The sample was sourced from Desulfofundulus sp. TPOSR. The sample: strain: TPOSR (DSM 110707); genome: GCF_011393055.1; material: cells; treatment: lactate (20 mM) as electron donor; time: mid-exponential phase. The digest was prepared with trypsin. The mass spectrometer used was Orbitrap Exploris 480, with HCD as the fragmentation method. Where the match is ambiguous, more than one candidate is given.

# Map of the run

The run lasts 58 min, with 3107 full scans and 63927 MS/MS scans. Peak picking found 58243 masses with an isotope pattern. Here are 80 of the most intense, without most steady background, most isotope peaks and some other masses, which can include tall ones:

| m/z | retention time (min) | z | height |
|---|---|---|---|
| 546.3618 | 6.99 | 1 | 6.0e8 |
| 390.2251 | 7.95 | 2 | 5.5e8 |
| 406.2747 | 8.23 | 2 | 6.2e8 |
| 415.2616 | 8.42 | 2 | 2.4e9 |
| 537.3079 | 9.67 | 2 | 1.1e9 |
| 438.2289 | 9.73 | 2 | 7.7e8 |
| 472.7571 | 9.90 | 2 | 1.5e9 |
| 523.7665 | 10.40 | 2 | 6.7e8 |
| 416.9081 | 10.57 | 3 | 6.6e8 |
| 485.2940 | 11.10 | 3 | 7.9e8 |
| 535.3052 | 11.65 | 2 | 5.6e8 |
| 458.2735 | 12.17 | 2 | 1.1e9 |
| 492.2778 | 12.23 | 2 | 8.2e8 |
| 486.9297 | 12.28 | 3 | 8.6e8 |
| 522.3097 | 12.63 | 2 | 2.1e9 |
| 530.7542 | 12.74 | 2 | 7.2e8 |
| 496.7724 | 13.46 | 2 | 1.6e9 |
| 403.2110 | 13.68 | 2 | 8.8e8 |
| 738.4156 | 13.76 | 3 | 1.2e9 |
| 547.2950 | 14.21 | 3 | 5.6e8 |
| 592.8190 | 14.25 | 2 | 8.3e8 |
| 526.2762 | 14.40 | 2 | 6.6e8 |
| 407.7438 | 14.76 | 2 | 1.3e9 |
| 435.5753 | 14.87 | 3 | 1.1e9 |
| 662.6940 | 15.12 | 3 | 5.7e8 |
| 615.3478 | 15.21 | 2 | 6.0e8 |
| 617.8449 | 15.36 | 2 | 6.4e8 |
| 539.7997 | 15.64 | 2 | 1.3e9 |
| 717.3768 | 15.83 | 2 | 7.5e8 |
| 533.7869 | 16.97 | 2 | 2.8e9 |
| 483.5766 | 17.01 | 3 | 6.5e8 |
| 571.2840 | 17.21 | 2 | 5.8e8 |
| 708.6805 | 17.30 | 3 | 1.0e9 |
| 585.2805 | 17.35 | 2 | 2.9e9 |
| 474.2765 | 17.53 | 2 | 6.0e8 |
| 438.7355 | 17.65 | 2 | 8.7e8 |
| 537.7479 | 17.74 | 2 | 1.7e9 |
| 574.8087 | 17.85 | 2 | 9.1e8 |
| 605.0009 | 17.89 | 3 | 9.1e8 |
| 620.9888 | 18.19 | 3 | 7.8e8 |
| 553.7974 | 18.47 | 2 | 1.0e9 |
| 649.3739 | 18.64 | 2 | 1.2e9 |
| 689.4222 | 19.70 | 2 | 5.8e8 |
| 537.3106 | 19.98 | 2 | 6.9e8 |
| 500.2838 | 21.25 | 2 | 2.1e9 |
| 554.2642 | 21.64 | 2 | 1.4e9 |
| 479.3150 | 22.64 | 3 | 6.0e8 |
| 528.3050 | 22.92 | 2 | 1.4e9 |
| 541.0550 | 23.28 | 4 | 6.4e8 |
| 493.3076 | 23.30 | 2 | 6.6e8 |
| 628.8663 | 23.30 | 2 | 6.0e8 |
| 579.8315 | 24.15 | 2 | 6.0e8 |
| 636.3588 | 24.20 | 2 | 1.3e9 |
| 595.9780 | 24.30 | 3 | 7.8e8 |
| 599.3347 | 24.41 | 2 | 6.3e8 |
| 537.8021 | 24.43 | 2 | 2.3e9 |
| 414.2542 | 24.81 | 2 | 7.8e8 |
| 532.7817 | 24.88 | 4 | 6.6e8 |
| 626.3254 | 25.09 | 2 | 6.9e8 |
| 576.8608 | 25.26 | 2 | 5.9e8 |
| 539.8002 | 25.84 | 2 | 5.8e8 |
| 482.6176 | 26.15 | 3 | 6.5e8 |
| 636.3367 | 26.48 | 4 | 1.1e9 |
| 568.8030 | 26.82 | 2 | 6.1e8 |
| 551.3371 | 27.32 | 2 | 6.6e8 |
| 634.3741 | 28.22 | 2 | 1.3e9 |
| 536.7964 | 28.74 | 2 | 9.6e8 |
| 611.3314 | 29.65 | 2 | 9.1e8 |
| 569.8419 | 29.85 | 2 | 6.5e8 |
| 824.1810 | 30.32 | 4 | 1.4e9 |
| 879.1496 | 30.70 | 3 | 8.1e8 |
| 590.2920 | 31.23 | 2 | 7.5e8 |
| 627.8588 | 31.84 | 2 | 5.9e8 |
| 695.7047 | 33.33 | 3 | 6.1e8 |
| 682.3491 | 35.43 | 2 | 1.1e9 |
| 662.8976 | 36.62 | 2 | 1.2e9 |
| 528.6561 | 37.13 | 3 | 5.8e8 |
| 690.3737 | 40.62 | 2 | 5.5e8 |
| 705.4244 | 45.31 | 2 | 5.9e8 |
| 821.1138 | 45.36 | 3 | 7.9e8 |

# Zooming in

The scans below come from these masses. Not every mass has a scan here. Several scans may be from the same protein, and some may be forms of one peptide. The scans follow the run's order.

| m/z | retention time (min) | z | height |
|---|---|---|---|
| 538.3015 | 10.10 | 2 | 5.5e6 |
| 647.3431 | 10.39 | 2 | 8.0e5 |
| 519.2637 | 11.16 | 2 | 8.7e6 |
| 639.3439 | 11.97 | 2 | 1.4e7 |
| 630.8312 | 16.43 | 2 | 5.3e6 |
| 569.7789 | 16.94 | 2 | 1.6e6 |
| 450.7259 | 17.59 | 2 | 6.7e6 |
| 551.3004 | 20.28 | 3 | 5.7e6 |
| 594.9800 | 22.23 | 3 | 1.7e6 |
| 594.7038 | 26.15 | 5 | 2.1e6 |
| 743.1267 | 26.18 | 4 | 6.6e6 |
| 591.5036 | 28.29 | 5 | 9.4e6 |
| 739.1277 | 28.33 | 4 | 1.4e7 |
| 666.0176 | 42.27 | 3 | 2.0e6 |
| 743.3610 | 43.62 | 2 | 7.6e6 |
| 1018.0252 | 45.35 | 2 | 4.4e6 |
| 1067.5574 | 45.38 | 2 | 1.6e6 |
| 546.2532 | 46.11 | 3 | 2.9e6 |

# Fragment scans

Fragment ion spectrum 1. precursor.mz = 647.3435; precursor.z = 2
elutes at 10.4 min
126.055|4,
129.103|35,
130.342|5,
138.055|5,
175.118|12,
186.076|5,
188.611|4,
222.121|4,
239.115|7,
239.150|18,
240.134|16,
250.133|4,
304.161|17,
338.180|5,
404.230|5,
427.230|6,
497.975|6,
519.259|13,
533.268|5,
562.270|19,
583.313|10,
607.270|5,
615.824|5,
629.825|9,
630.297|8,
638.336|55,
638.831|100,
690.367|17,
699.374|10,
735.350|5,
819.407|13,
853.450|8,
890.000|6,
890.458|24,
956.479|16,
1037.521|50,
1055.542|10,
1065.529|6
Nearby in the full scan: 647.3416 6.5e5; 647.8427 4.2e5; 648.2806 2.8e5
Leading candidate: QKFAEKGW[Oxidation]QR (confidence 70%)
Protein: sulfate adenylyltransferase (SAMN02745219_03055, A0A1M6L4S9, Desulfofundulus thermosubterraneus), if the peptide is right
Ions assigned:
175.118  y1+
239.150  b2-H2O+
240.134  b2-NH3+
404.230  b3+
519.259  y8++
562.270  y4+
583.313  y9++
638.336  p-H2O++
638.831  p-NH3++
690.367  y5+
819.407  y6+
890.458  y7+
1037.521  y8+

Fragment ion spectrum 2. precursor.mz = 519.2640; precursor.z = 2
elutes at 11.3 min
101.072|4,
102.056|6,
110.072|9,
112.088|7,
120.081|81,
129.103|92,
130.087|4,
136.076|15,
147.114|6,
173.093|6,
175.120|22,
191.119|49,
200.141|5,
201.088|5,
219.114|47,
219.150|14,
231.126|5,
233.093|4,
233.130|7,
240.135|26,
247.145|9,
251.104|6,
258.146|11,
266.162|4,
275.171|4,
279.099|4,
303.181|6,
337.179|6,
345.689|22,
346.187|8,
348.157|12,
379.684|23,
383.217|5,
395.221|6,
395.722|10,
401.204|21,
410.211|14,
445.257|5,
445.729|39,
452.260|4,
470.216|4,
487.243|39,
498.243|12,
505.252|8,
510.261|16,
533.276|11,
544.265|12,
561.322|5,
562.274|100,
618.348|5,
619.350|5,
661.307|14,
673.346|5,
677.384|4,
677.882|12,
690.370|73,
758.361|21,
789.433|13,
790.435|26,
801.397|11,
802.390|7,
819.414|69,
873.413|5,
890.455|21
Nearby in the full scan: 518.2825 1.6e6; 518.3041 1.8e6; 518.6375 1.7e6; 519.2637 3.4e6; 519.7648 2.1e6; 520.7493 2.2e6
Leading candidate: FAEKGW[Oxidation]QR (confidence 90%)
Protein: sulfate adenylyltransferase (SAMN02745219_03055, A0A1M6L4S9, Desulfofundulus thermosubterraneus)
Ions assigned:
101.072  Q immonium
102.056  E immonium
112.088  R-NH3 immonium
120.081  F immonium
173.093  AE-CO internal
175.120  y1+
191.119  a2+
201.088  AE internal
219.114  b2+
240.135  EK-H2O internal
258.146  EK internal
303.181  y2+
337.179  y5-NH3++
345.689  y5++
348.157  b3+
401.204  y6-H2O++
410.211  y6++
445.729  y7++
487.243  y3-H2O+
505.252  y3+
510.261  p-H2O++
533.276  b5+
544.265  y4-H2O+
562.274  y4+
673.346  y5-NH3+
690.370  y5+
801.397  y6-H2O+
802.390  y6-NH3+
819.414  y6+
890.455  y7+

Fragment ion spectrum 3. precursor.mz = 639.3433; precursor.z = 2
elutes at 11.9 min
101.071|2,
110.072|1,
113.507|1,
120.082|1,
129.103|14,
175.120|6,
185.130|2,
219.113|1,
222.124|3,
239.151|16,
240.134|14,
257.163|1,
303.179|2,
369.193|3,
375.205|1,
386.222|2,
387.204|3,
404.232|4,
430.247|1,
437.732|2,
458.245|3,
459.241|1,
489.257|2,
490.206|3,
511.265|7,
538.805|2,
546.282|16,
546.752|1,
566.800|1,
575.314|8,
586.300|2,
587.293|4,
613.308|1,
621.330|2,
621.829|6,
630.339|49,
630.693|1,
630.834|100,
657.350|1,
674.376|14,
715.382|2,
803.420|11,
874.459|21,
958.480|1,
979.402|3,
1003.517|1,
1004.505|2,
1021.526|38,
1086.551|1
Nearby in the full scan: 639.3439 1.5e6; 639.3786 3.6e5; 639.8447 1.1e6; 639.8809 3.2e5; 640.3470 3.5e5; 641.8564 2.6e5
Leading candidate: QKFAEKGWQR (confidence 99%)
Protein: sulfate adenylyltransferase (SAMN02745219_03055, A0A1M6L4S9, Desulfofundulus thermosubterraneus)
Ions assigned:
101.071  a1+
120.082  F immonium
175.120  y1+
219.113  FA internal
239.151  b2-H2O+
240.134  b2-NH3+
257.163  b2+
303.179  y2+
386.222  b3-H2O+
387.204  b3-NH3+
404.232  b3+
437.732  y7++
458.245  b4-NH3+
489.257  y3+
511.265  y8++
546.282  y4+
566.800  y9-NH3++
575.314  y9++
586.300  b5-H2O+
630.339  p-H2O++
630.834  p-NH3++
657.350  y5-NH3+
674.376  y5+
715.382  b6-NH3+
803.420  y6+
874.459  y7+
958.480  b8-NH3+
1003.517  y8-H2O+
1004.505  y8-NH3+
1021.526  y8+
1086.551  b9-NH3+

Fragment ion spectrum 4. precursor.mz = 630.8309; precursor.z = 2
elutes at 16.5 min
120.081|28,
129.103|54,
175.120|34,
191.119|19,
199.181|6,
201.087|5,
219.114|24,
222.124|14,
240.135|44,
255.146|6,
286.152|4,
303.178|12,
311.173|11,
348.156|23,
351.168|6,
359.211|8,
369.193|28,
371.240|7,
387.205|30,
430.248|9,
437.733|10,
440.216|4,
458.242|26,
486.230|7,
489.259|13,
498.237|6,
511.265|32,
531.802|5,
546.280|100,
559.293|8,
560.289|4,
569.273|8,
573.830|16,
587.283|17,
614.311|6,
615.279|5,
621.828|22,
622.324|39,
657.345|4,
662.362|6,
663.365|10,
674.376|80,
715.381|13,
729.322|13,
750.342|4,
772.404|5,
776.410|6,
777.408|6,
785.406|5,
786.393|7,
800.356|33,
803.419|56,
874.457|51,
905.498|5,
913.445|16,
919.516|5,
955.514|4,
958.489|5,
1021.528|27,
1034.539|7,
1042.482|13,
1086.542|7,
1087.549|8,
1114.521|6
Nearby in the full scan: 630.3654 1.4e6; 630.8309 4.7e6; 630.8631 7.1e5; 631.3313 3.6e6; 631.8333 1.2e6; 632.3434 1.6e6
Compared with scan 3, the neutral mass is about 17.02 Da lighter. The peaks in common include that scan's y3+, y4+, y5+, y6+, y7+, y7++, y8+ and y8++. Moved by the same mass: scan 3's b2+ to 240.135, b3+ to 387.205.
Leading candidate: [Gln->pyro-Glu]-QKFAEKGWQR (confidence 99%)
Protein: sulfate adenylyltransferase (SAMN02745219_03055, A0A1M6L4S9, Desulfofundulus thermosubterraneus)
Ions assigned:
120.081  F immonium
175.120  y1+
191.119  FA-CO internal
201.087  AE internal
219.114  FA internal
222.124  b2-H2O+
240.135  b2+
286.152  y2-NH3+
303.178  y2+
348.156  FAE internal
359.211  a3+
369.193  b3-H2O+
387.205  b3+
430.248  a4+
437.733  y7++
458.242  b4+
489.259  y3+
511.265  y8++
546.280  y4+
559.293  a5+
569.273  b5-H2O+
587.283  b5+
621.828  p-H2O++
657.345  y5-NH3+
674.376  y5+
715.381  b6+
772.404  b7+
785.406  y6-H2O+
786.393  y6-NH3+
803.419  y6+
874.457  y7+
958.489  b8+
1021.528  y8+
1086.542  b9+
1087.549  b9+ isotope

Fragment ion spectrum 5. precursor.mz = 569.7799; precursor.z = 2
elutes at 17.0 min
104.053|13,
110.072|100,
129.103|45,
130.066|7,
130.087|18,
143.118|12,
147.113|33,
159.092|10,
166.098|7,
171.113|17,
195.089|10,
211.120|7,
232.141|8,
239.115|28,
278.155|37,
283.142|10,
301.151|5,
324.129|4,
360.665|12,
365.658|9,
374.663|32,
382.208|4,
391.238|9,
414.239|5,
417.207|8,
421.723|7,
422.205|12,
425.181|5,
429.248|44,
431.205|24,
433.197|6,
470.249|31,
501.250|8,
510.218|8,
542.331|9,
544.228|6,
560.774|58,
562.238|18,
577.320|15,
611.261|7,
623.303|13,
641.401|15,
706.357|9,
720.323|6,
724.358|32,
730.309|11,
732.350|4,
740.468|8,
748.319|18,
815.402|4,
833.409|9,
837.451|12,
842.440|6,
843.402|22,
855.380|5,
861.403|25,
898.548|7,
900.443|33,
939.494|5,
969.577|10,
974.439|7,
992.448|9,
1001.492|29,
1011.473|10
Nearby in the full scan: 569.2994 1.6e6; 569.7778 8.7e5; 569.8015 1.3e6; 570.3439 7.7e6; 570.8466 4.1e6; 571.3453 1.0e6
Leading candidate: HTGHEWLMK (confidence 99%)
Protein: sulfate adenylyltransferase (SAMN02745219_03055, A0A1M6L4S9, Desulfofundulus thermosubterraneus)
Ions assigned:
104.053  M immonium
110.072  H immonium
129.103  y1-H2O+
130.087  y1-NH3+
147.113  y1+
159.092  W immonium
195.089  GH internal
211.120  a2+
239.115  b2+
278.155  y2+
324.129  GHE internal
365.658  b6-H2O++
374.663  b6++
391.238  y3+
425.181  TGHE internal
431.205  b7++
433.197  b4+
501.250  y8++
544.228  b5-H2O+
560.774  p-H2O++
562.238  b5+
577.320  y4+
706.357  y5+
720.323  a6+
730.309  b6-H2O+
748.319  b6+
833.409  a7+
861.403  b7+
900.443  y7+
974.439  b8-H2O+
992.448  b8+
1001.492  y8+

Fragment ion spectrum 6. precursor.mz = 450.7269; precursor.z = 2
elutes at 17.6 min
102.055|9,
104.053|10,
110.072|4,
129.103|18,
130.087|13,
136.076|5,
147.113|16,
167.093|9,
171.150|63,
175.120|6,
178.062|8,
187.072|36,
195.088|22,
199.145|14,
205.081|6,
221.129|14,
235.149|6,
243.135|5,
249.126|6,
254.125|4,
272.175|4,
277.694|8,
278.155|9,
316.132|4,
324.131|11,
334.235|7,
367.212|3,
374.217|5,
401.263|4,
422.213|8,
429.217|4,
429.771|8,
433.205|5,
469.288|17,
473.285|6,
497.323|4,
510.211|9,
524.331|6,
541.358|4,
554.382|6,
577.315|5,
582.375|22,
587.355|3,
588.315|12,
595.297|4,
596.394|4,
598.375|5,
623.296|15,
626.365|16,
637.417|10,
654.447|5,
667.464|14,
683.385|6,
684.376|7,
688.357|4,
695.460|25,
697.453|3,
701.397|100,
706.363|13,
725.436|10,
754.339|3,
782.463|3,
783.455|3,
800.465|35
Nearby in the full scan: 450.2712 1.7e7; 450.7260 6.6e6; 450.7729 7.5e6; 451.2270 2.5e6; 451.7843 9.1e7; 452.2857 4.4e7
Against scan 5, the neutral mass is about 238.11 Da lighter. Shared peaks include that scan's y1+, y2+, y4+ and y5+. Moved by the same mass: scan 5's b4+ to 195.088 (b2+ here), b5+ to 324.131 (b3+ here), b6+ to 510.211 (b4+ here), b7+ to 623.296 (b5+ here), b8+ to 754.339 (b6+ here).
Leading candidate: GHEWLMK (confidence 99%)
Protein: sulfate adenylyltransferase (SAMN02745219_03055, A0A1M6L4S9, Desulfofundulus thermosubterraneus)
Ions assigned:
102.055  E immonium
104.053  M immonium
110.072  H immonium
129.103  y1-H2O+
130.087  y1-NH3+
147.113  y1+
167.093  a2+
195.088  b2+
278.155  y2+
324.131  b3+
422.213  y6++
429.217  EWL internal
510.211  b4+
577.315  y4+
595.297  a5+
623.296  b5+
688.357  y5-H2O+
706.363  y5+
754.339  b6+

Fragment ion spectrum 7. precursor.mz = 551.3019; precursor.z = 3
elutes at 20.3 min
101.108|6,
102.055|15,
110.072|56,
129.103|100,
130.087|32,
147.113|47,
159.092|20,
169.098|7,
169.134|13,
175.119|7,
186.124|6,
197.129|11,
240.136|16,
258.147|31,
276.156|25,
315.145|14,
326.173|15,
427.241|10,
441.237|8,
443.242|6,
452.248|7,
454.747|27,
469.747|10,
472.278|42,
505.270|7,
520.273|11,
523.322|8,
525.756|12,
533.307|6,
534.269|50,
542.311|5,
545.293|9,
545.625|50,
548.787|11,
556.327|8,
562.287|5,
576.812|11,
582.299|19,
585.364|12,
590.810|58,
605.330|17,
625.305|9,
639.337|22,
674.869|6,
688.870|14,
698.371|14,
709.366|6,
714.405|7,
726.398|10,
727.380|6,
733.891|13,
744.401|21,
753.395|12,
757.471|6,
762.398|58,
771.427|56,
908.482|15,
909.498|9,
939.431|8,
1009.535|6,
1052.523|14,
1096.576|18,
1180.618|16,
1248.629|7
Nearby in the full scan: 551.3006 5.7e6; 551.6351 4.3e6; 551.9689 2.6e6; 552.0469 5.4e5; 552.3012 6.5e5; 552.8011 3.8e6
Leading candidate: KGAWLSTHGELPVEK (confidence 99%)
Protein: sulfate adenylyltransferase (SAMN02745219_03055, A0A1M6L4S9, Desulfofundulus thermosubterraneus)
Ions assigned:
101.108  a1+
102.055  E immonium
110.072  H immonium
129.103  y1-H2O+
130.087  y1-NH3+
147.113  y1+
159.092  W immonium
169.098  b2-NH3+
169.134  PV-CO internal
186.124  b2+
197.129  PV internal
240.136  b3-NH3+
258.147  y2-H2O+
276.156  y2+
315.145  GAW internal
326.173  PVE internal
441.237  b8++
443.242  b4+
454.747  y8++
469.747  b9++
472.278  y4+
505.270  y9++
525.756  b10-NH3++
534.269  b10++
545.293  p-H2O+++
545.625  p-NH3+++
548.787  y10++
556.327  b5+
582.299  b11-NH3++
585.364  y5+
590.810  b11++
605.330  y11++
639.337  b12++
688.870  b13++
698.371  y12++
714.405  y6+
726.398  b7-H2O+
727.380  b7-NH3+
733.891  y13++
744.401  b7+
753.395  b14++
762.398  y14++
771.427  y7+
908.482  y8+
1009.535  y9+
1096.576  y10+
1180.618  b11+

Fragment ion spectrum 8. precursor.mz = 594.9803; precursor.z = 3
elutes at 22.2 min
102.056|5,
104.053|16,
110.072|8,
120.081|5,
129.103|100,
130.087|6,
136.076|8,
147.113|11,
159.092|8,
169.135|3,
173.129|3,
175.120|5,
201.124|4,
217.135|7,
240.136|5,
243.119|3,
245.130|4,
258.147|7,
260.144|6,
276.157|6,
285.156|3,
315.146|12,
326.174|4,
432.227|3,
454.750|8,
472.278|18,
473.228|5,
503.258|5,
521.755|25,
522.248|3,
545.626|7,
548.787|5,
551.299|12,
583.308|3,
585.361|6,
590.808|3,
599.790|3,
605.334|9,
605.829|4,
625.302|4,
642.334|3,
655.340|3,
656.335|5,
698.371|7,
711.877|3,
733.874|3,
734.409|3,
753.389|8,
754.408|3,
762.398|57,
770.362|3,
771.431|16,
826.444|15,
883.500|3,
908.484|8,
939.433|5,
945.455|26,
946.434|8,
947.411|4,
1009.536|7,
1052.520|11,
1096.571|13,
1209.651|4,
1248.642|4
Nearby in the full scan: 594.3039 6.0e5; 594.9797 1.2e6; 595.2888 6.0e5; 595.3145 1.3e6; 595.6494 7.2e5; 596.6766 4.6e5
Relative to scan 7, the neutral mass is about 131.04 Da heavier. Recurring here: scan 7's y8+, y8++, y9+, y10+, y10++, y11++, y12++ and y14++. Moved by the same mass, divided by the ion's charge: that scan's b10++ to 599.790 (b11++ here), b11++ to 656.335 (b12++ here).
Leading candidate: MKGAWLSTHGELPVEK (confidence 99%)
Protein: sulfate adenylyltransferase (SAMN02745219_03055, A0A1M6L4S9, Desulfofundulus thermosubterraneus)
Ions assigned:
102.056  E immonium
104.053  M immonium
110.072  H immonium
129.103  y1-H2O+
130.087  y1-NH3+
147.113  y1+
159.092  W immonium
173.129  LS-CO internal
201.124  LS internal
243.119  b2-NH3+
258.147  y2-H2O+
260.144  b2+
276.157  y2+
315.146  GAW internal
326.174  PVE internal
454.750  y8++
472.278  y4+
548.787  y10++
551.299  y15+++
585.361  y5+
599.790  b11++
605.334  y11++
656.335  b12++
698.371  y12++
753.389  y14-H2O++
754.408  y7-NH3+
762.398  y14++
771.431  y7+
826.444  y15++
908.484  y8+
1009.536  y9+
1096.571  y10+
1209.651  y11+

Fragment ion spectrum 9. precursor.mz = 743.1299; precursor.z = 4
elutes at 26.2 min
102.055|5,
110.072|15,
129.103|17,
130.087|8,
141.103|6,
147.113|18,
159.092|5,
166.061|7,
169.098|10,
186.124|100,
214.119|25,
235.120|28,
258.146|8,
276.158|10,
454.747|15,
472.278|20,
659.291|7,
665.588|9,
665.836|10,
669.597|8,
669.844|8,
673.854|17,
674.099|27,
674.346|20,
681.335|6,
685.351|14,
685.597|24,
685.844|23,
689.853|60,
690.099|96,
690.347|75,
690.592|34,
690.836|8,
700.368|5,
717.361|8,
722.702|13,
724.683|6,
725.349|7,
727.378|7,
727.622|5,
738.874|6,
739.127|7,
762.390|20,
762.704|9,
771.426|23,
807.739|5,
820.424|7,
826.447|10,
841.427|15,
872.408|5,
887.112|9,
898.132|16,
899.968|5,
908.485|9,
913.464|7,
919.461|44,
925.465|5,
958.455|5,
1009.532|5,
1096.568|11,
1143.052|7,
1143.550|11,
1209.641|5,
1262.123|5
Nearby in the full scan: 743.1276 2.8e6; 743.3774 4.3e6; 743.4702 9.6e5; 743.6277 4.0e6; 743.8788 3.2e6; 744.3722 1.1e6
Compared with scan 8, the neutral mass is about 1186.57 Da heavier. Shared peaks include scan 8's y7+, y8+, y8++, y9+, y10+, y11+, y14++ and y15++.
Leading candidate: NVPHTGHEWLM[Oxidation]KGAWLSTHGELPVEK (confidence 99%)
Protein: sulfate adenylyltransferase (SAMN02745219_03055, A0A1M6L4S9, Desulfofundulus thermosubterraneus)
Ions assigned:
102.055  E immonium
110.072  H immonium
129.103  y1-H2O+
130.087  y1-NH3+
147.113  y1+
159.092  W immonium
186.124  a2+
214.119  b2+
235.120  PH internal
258.146  y2-H2O+
276.158  y2+
454.747  y8++
472.278  y4+
659.291  PHTGHE internal
665.588  y23++++
665.836  y23++++ isotope
689.853  y12-NH3++
725.349  b7-H2O+
738.874  p-NH3++++
739.127  p-NH3++++ isotope
762.390  y14++
771.426  y7+
807.739  y21+++
826.447  y15++
841.427  y22+++
872.408  b8+
887.112  y23+++
899.968  y16++
908.485  y8+
919.461  y24+++
1009.532  y9+
1096.568  y10+
1209.641  y11+

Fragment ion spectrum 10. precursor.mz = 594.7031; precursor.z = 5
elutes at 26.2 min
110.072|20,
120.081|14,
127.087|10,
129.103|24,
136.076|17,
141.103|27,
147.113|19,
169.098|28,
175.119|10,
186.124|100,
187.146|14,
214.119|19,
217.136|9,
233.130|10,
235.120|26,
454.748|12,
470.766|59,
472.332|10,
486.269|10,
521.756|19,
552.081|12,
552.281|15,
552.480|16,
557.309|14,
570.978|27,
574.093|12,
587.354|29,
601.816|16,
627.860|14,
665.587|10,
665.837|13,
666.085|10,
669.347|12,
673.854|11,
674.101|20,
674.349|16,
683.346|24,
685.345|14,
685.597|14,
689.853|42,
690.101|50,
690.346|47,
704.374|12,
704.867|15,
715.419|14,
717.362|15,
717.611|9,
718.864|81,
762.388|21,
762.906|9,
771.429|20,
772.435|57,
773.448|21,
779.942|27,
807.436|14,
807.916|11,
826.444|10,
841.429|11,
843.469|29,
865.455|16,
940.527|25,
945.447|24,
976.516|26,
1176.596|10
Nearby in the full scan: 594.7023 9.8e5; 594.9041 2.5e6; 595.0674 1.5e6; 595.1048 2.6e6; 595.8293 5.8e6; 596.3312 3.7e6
Same neutral mass as scan 9, in a different charge state and at about the same time. The peaks in common include that scan's b2+, y1+, y7+, y8++, y15++ and y22+++.
Leading candidate: NVPHTGHEWLM[Oxidation]KGAWLSTHGELPVEK (confidence 90%)
Protein: sulfate adenylyltransferase (SAMN02745219_03055, A0A1M6L4S9, Desulfofundulus thermosubterraneus)
Ions assigned:
110.072  H immonium
129.103  y1-H2O+
147.113  y1+
186.124  a2+
214.119  b2+
454.748  y8++
552.081  y24^5
552.281  y24^5 isotope
552.480  y24^5 2nd isotope
689.853  y12-NH3++
771.429  y7+
826.444  y15++
841.429  y22+++

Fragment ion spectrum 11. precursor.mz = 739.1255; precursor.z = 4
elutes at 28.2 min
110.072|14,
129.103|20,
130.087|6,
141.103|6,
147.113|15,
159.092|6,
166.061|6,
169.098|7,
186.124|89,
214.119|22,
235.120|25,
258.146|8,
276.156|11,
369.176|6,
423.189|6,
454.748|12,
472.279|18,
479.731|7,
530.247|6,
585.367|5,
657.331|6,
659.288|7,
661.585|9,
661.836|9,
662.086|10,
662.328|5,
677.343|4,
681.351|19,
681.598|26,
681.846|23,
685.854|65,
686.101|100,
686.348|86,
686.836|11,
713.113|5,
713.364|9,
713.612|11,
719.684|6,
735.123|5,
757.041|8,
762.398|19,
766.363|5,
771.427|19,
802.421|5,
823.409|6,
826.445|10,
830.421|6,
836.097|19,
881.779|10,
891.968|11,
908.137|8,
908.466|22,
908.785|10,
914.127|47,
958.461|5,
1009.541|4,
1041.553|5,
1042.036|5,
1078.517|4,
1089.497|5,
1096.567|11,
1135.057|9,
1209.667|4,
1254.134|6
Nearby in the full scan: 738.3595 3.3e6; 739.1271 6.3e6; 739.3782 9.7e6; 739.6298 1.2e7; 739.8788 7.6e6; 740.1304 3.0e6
Relative to scan 10, the neutral mass is about 16.01 Da lighter. The peaks in common include scan 10's b2+, y1+, y7+, y8++ and y15++. Moved by the same mass, divided by the ion's charge: scan 10's y22+++ to 836.097.
Leading candidate: NVPHTGHEWLMKGAWLSTHGELPVEK (confidence 99%)
Protein: sulfate adenylyltransferase (SAMN02745219_03055, A0A1M6L4S9, Desulfofundulus thermosubterraneus)
Ions assigned:
110.072  H immonium
129.103  y1-H2O+
130.087  y1-NH3+
147.113  y1+
159.092  W immonium
186.124  a2+
214.119  b2+
235.120  PH internal
258.146  y2-H2O+
276.156  y2+
454.748  y8++
472.279  y4+
530.247  PHTGH internal
585.367  y5+
659.288  PHTGHE internal
661.585  y23++++
661.836  y23++++ isotope
662.086  y23++++ 2nd isotope
685.854  y24++++
686.101  y24++++ isotope
686.348  y24++++ 2nd isotope
762.398  y14++
771.427  y7+
802.421  y21+++
826.445  y15++
836.097  y22+++
881.779  y23+++
891.968  y16++
914.127  y24+++
1009.541  y9+
1041.553  y18++
1096.567  y10+
1209.667  y11+

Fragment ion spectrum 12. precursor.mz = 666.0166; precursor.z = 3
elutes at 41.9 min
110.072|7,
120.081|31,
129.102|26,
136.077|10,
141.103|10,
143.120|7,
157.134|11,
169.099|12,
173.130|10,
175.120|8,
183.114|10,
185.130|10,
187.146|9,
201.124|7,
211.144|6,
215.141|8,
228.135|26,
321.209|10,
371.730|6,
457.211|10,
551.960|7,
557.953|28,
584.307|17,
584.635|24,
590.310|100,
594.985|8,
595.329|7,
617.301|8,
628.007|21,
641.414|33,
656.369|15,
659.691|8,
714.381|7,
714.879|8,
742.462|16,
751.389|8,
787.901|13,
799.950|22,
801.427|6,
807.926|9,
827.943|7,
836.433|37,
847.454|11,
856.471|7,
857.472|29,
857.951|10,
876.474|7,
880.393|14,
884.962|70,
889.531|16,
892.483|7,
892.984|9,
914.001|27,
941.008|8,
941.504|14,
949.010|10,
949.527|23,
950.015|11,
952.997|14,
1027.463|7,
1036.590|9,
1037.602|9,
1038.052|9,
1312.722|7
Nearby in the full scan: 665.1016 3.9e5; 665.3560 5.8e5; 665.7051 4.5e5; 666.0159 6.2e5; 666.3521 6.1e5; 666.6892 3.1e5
Leading candidate: INPPFDEFFFTPKQLR (confidence 99%)
Protein: sulfate adenylyltransferase (SAMN02745219_03055, A0A1M6L4S9, Desulfofundulus thermosubterraneus)
Ions assigned:
120.081  F immonium
175.120  y1+
228.135  b2+
321.209  y5++
371.730  y6++
457.211  PPFD internal
590.310  y14+++
641.414  y5+
714.381  y11++
714.879  y11++ isotope
742.462  y6+
787.901  y12++
836.433  y13++
884.962  y14++
889.531  y7+
1036.590  y8+
1037.602  y8+ isotope
1312.722  y10+

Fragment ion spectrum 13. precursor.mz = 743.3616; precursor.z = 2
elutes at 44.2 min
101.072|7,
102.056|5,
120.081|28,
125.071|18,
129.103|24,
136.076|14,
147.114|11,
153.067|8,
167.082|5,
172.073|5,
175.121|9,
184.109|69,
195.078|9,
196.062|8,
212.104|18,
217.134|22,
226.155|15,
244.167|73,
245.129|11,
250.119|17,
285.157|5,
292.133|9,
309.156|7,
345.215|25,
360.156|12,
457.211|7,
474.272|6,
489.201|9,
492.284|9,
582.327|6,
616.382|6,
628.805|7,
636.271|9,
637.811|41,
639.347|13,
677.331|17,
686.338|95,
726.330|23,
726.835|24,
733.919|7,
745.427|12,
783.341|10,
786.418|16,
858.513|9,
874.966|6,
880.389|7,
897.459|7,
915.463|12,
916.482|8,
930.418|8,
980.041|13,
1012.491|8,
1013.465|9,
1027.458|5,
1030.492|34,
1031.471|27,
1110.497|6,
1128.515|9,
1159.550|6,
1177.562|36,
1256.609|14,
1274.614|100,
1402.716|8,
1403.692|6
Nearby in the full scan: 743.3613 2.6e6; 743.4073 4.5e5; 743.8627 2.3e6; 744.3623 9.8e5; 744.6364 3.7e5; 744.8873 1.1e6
Leading candidate: NPPFDEFFFTPK (confidence 99%)
Protein: sulfate adenylyltransferase (SAMN02745219_03055, A0A1M6L4S9, Desulfofundulus thermosubterraneus)
Ions assigned:
102.056  E immonium
120.081  F immonium
129.103  y1-H2O+
147.114  y1+
184.109  a2+
195.078  b2-NH3+
212.104  b2+
217.134  PF-CO internal
226.155  y2-H2O+
244.167  y2+
245.129  PF internal
292.133  b3-NH3+
309.156  b3+
345.215  y3+
360.156  PFD internal
457.211  PPFD internal
474.272  y4-H2O+
489.201  PFDE internal
492.284  y4+
628.805  y10-H2O++
636.271  PFDEF internal
637.811  y10++
639.347  y5+
677.331  y11-H2O++
686.338  y11++
783.341  PFDEFF internal
786.418  y6+
897.459  y7-H2O+
915.463  y7+
1012.491  y8-H2O+
1013.465  y8-NH3+
1030.492  y8+
1159.550  y9-H2O+
1177.562  y9+
1256.609  y10-H2O+
1274.614  y10+

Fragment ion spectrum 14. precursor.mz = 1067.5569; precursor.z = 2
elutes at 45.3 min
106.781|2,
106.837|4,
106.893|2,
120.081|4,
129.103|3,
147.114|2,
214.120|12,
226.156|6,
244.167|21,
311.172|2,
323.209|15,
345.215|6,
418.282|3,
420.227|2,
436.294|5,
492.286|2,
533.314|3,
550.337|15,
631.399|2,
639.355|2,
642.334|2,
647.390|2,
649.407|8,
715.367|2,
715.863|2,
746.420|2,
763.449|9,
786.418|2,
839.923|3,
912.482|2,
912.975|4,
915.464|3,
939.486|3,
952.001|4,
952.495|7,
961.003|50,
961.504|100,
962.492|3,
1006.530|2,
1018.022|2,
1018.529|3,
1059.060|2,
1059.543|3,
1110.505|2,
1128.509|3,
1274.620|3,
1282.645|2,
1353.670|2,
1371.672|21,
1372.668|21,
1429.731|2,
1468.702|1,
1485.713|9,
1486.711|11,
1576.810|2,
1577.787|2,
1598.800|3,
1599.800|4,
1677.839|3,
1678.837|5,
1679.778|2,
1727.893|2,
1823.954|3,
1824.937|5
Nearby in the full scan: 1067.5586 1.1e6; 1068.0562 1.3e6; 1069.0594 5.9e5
Against scan 13, the neutral mass is about 648.39 Da heavier. Recurring here: that scan's y1+, y2+, y3+, y4+, y5+, y6+, y7+ and y10+.
Leading candidate: VNPPKINPPFDEFFFTPK (confidence 99%)
Protein: sulfate adenylyltransferase (SAMN02745219_03055, A0A1M6L4S9, Desulfofundulus thermosubterraneus)
Ions assigned:
120.081  F immonium
129.103  y1-H2O+
147.114  y1+
214.120  b2+
226.156  y2-H2O+
244.167  y2+
311.172  b3+
323.209  PPK internal
345.215  y3+
436.294  PPKI internal
492.286  y4+
550.337  PPKIN internal
631.399  b6-H2O+
639.355  y5+
647.390  PPKINP internal
649.407  b6+
746.420  b7-NH3+
763.449  b7+
786.418  y6+
912.482  y15++
915.464  y7+
952.001  y16-H2O++
952.495  y16-NH3++
961.003  y16++
961.504  y16++ isotope
1018.022  y17++
1018.529  y17++ isotope
1274.620  y10+
1353.670  y11-H2O+
1371.672  y11+
1372.668  y11+ isotope
1485.713  y12+
1486.711  y12+ isotope
1598.800  y13+
1599.800  y13+ isotope
1823.954  y15+

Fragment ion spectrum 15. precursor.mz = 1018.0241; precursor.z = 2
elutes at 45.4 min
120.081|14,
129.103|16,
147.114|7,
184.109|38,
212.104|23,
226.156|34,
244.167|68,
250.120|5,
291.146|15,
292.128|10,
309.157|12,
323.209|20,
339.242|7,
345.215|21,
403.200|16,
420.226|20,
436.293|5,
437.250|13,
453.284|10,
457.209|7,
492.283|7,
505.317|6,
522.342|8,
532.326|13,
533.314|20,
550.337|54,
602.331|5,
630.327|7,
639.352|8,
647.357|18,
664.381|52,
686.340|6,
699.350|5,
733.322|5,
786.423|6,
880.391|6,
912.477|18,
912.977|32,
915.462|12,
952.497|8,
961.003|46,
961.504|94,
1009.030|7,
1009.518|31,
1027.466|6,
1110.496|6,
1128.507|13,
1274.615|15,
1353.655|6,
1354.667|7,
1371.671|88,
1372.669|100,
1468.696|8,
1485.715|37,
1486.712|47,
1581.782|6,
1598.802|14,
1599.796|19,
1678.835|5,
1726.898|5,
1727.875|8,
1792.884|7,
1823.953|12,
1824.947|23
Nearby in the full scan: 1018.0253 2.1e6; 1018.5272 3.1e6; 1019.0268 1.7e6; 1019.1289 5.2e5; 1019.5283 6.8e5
Relative to scan 14, this peptide measures about 99.07 Da lighter. Shared peaks include scan 14's y7+, y10+, y11+, y12+, y13+, y15+, y15++ and y16++. Shifted by that mass: scan 14's b3+ to 212.104 (b2+ here), b6+ to 550.337 (b5+ here), b7+ to 664.381 (b6+ here).
Leading candidate: NPPKINPPFDEFFFTPK (confidence 99%)
Protein: sulfate adenylyltransferase (SAMN02745219_03055, A0A1M6L4S9, Desulfofundulus thermosubterraneus)
Ions assigned:
120.081  F immonium
129.103  y1-H2O+
147.114  y1+
184.109  a2+
212.104  b2+
226.156  y2-H2O+
244.167  y2+
291.146  b3-H2O+
292.128  b3-NH3+
309.157  b3+
323.209  PPK internal
339.242  PKI internal
345.215  y3+
420.226  b4-NH3+
436.293  PPKI internal
437.250  b4+
453.284  PKIN internal
457.209  PPFD internal
492.283  y4+
522.342  a5+
532.326  b5-H2O+
533.314  b5-NH3+
550.337  b5+
639.352  y5+
647.357  b6-NH3+
664.381  b6+
686.340  y11++
733.322  PPFDEF internal
786.423  y6+
912.477  y15++
912.977  y15++ isotope
915.462  y7+
952.497  y16-NH3++
961.003  y16++
961.504  y16++ isotope
1009.518  p-NH3++
1274.615  y10+
1353.655  y11-H2O+
1354.667  y11-H2O+ isotope
1371.671  y11+
1372.669  y11+ isotope
1468.696  y12-NH3+
1485.715  y12+
1486.712  y12+ isotope
1581.782  y13-NH3+
1598.802  y13+
1599.796  y13+ isotope
1726.898  y14+
1823.953  y15+
1824.947  y15+ isotope

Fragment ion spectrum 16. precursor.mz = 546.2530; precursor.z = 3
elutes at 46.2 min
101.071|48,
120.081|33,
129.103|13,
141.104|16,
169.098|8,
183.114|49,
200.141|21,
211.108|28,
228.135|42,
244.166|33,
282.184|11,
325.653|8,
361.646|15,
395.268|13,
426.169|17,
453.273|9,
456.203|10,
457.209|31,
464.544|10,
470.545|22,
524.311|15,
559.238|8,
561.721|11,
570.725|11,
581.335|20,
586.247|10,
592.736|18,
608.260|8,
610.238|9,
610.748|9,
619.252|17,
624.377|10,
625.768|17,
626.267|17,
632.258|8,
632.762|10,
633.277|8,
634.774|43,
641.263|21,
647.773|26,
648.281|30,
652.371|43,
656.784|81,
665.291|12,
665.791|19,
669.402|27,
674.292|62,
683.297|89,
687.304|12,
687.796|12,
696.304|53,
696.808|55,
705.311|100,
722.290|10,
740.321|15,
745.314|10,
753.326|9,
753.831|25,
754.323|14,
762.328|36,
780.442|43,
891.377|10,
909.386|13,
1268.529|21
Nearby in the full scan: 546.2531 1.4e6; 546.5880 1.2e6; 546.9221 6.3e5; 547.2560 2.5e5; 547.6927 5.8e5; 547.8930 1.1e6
Against scan 12, this peptide measures about 359.29 Da lighter. Shared peaks include scan 12's b2+. Moved by the same mass, divided by the ion's charge: scan 12's y12++ to 608.260 (y9++ here), y13++ to 656.784 (y10++ here), y14++ to 705.311 (y11++ here), y14+++ to 470.545 (y11+++ here).
Leading candidate: INPPFDEFFFTPK + a calcium ion in place of two protons (+37.947 Da) (site open) (confidence 90%)
Protein: sulfate adenylyltransferase (SAMN02745219_03055, A0A1M6L4S9, Desulfofundulus thermosubterraneus)
Ions assigned:
120.081  F immonium
129.103  y1-H2O+
200.141  a2+
211.108  b2-NH3+
228.135  b2+
244.166  y2+
470.545  y11+++
608.260  y9++
647.773  y10-H2O++
656.784  y10++
696.304  y11-H2O++
696.808  y11-H2O++ isotope
705.311  y11++
722.290  b6+
753.326  y12-H2O++
762.328  y12++

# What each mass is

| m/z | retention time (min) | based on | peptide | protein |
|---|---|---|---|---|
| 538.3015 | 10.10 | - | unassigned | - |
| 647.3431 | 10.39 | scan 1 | QKFAEKGW[Oxidation]QR (uncertain) | sulfate adenylyltransferase (A0A1M6L4S9), if the peptide is right |
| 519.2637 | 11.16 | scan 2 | FAEKGW[Oxidation]QR | sulfate adenylyltransferase (A0A1M6L4S9) |
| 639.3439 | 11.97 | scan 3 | QKFAEKGWQR | sulfate adenylyltransferase (A0A1M6L4S9) |
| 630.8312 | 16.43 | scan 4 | [Gln->pyro-Glu]-QKFAEKGWQR | sulfate adenylyltransferase (A0A1M6L4S9) |
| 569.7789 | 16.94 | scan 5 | HTGHEWLMK | sulfate adenylyltransferase (A0A1M6L4S9) |
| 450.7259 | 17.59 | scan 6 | GHEWLMK | sulfate adenylyltransferase (A0A1M6L4S9) |
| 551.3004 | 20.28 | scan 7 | KGAWLSTHGELPVEK | sulfate adenylyltransferase (A0A1M6L4S9) |
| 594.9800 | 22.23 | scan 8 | MKGAWLSTHGELPVEK | sulfate adenylyltransferase (A0A1M6L4S9) |
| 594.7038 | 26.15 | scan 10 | NVPHTGHEWLM[Oxidation]KGAWLSTHGELPVEK | sulfate adenylyltransferase (A0A1M6L4S9) |
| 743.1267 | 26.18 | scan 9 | NVPHTGHEWLM[Oxidation]KGAWLSTHGELPVEK | sulfate adenylyltransferase (A0A1M6L4S9) |
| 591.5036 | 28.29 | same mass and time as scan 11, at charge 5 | NVPHTGHEWLMKGAWLSTHGELPVEK | sulfate adenylyltransferase (A0A1M6L4S9) |
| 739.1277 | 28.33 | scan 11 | NVPHTGHEWLMKGAWLSTHGELPVEK | sulfate adenylyltransferase (A0A1M6L4S9) |
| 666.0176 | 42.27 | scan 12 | INPPFDEFFFTPKQLR | sulfate adenylyltransferase (A0A1M6L4S9) |
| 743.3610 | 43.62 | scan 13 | NPPFDEFFFTPK | sulfate adenylyltransferase (A0A1M6L4S9) |
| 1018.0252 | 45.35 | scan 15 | NPPKINPPFDEFFFTPK | sulfate adenylyltransferase (A0A1M6L4S9) |
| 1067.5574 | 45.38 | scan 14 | VNPPKINPPFDEFFFTPK | sulfate adenylyltransferase (A0A1M6L4S9) |
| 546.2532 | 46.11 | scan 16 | INPPFDEFFFTPK with a calcium ion in place of two protons (+37.947 Da) (unlocalised) | sulfate adenylyltransferase (A0A1M6L4S9) |

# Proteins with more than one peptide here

- Scans 2, 3, 4, 5, 6, 7, 8, 9, 10, 11, 12, 13, 14, 15 and 16: 12 peptides of sulfate adenylyltransferase (SAMN02745219_03055, A0A1M6L4S9, Desulfofundulus thermosubterraneus). These scans cover residues 158-188 and 196-221 of its 420 residues. Scan 1 may belong here too.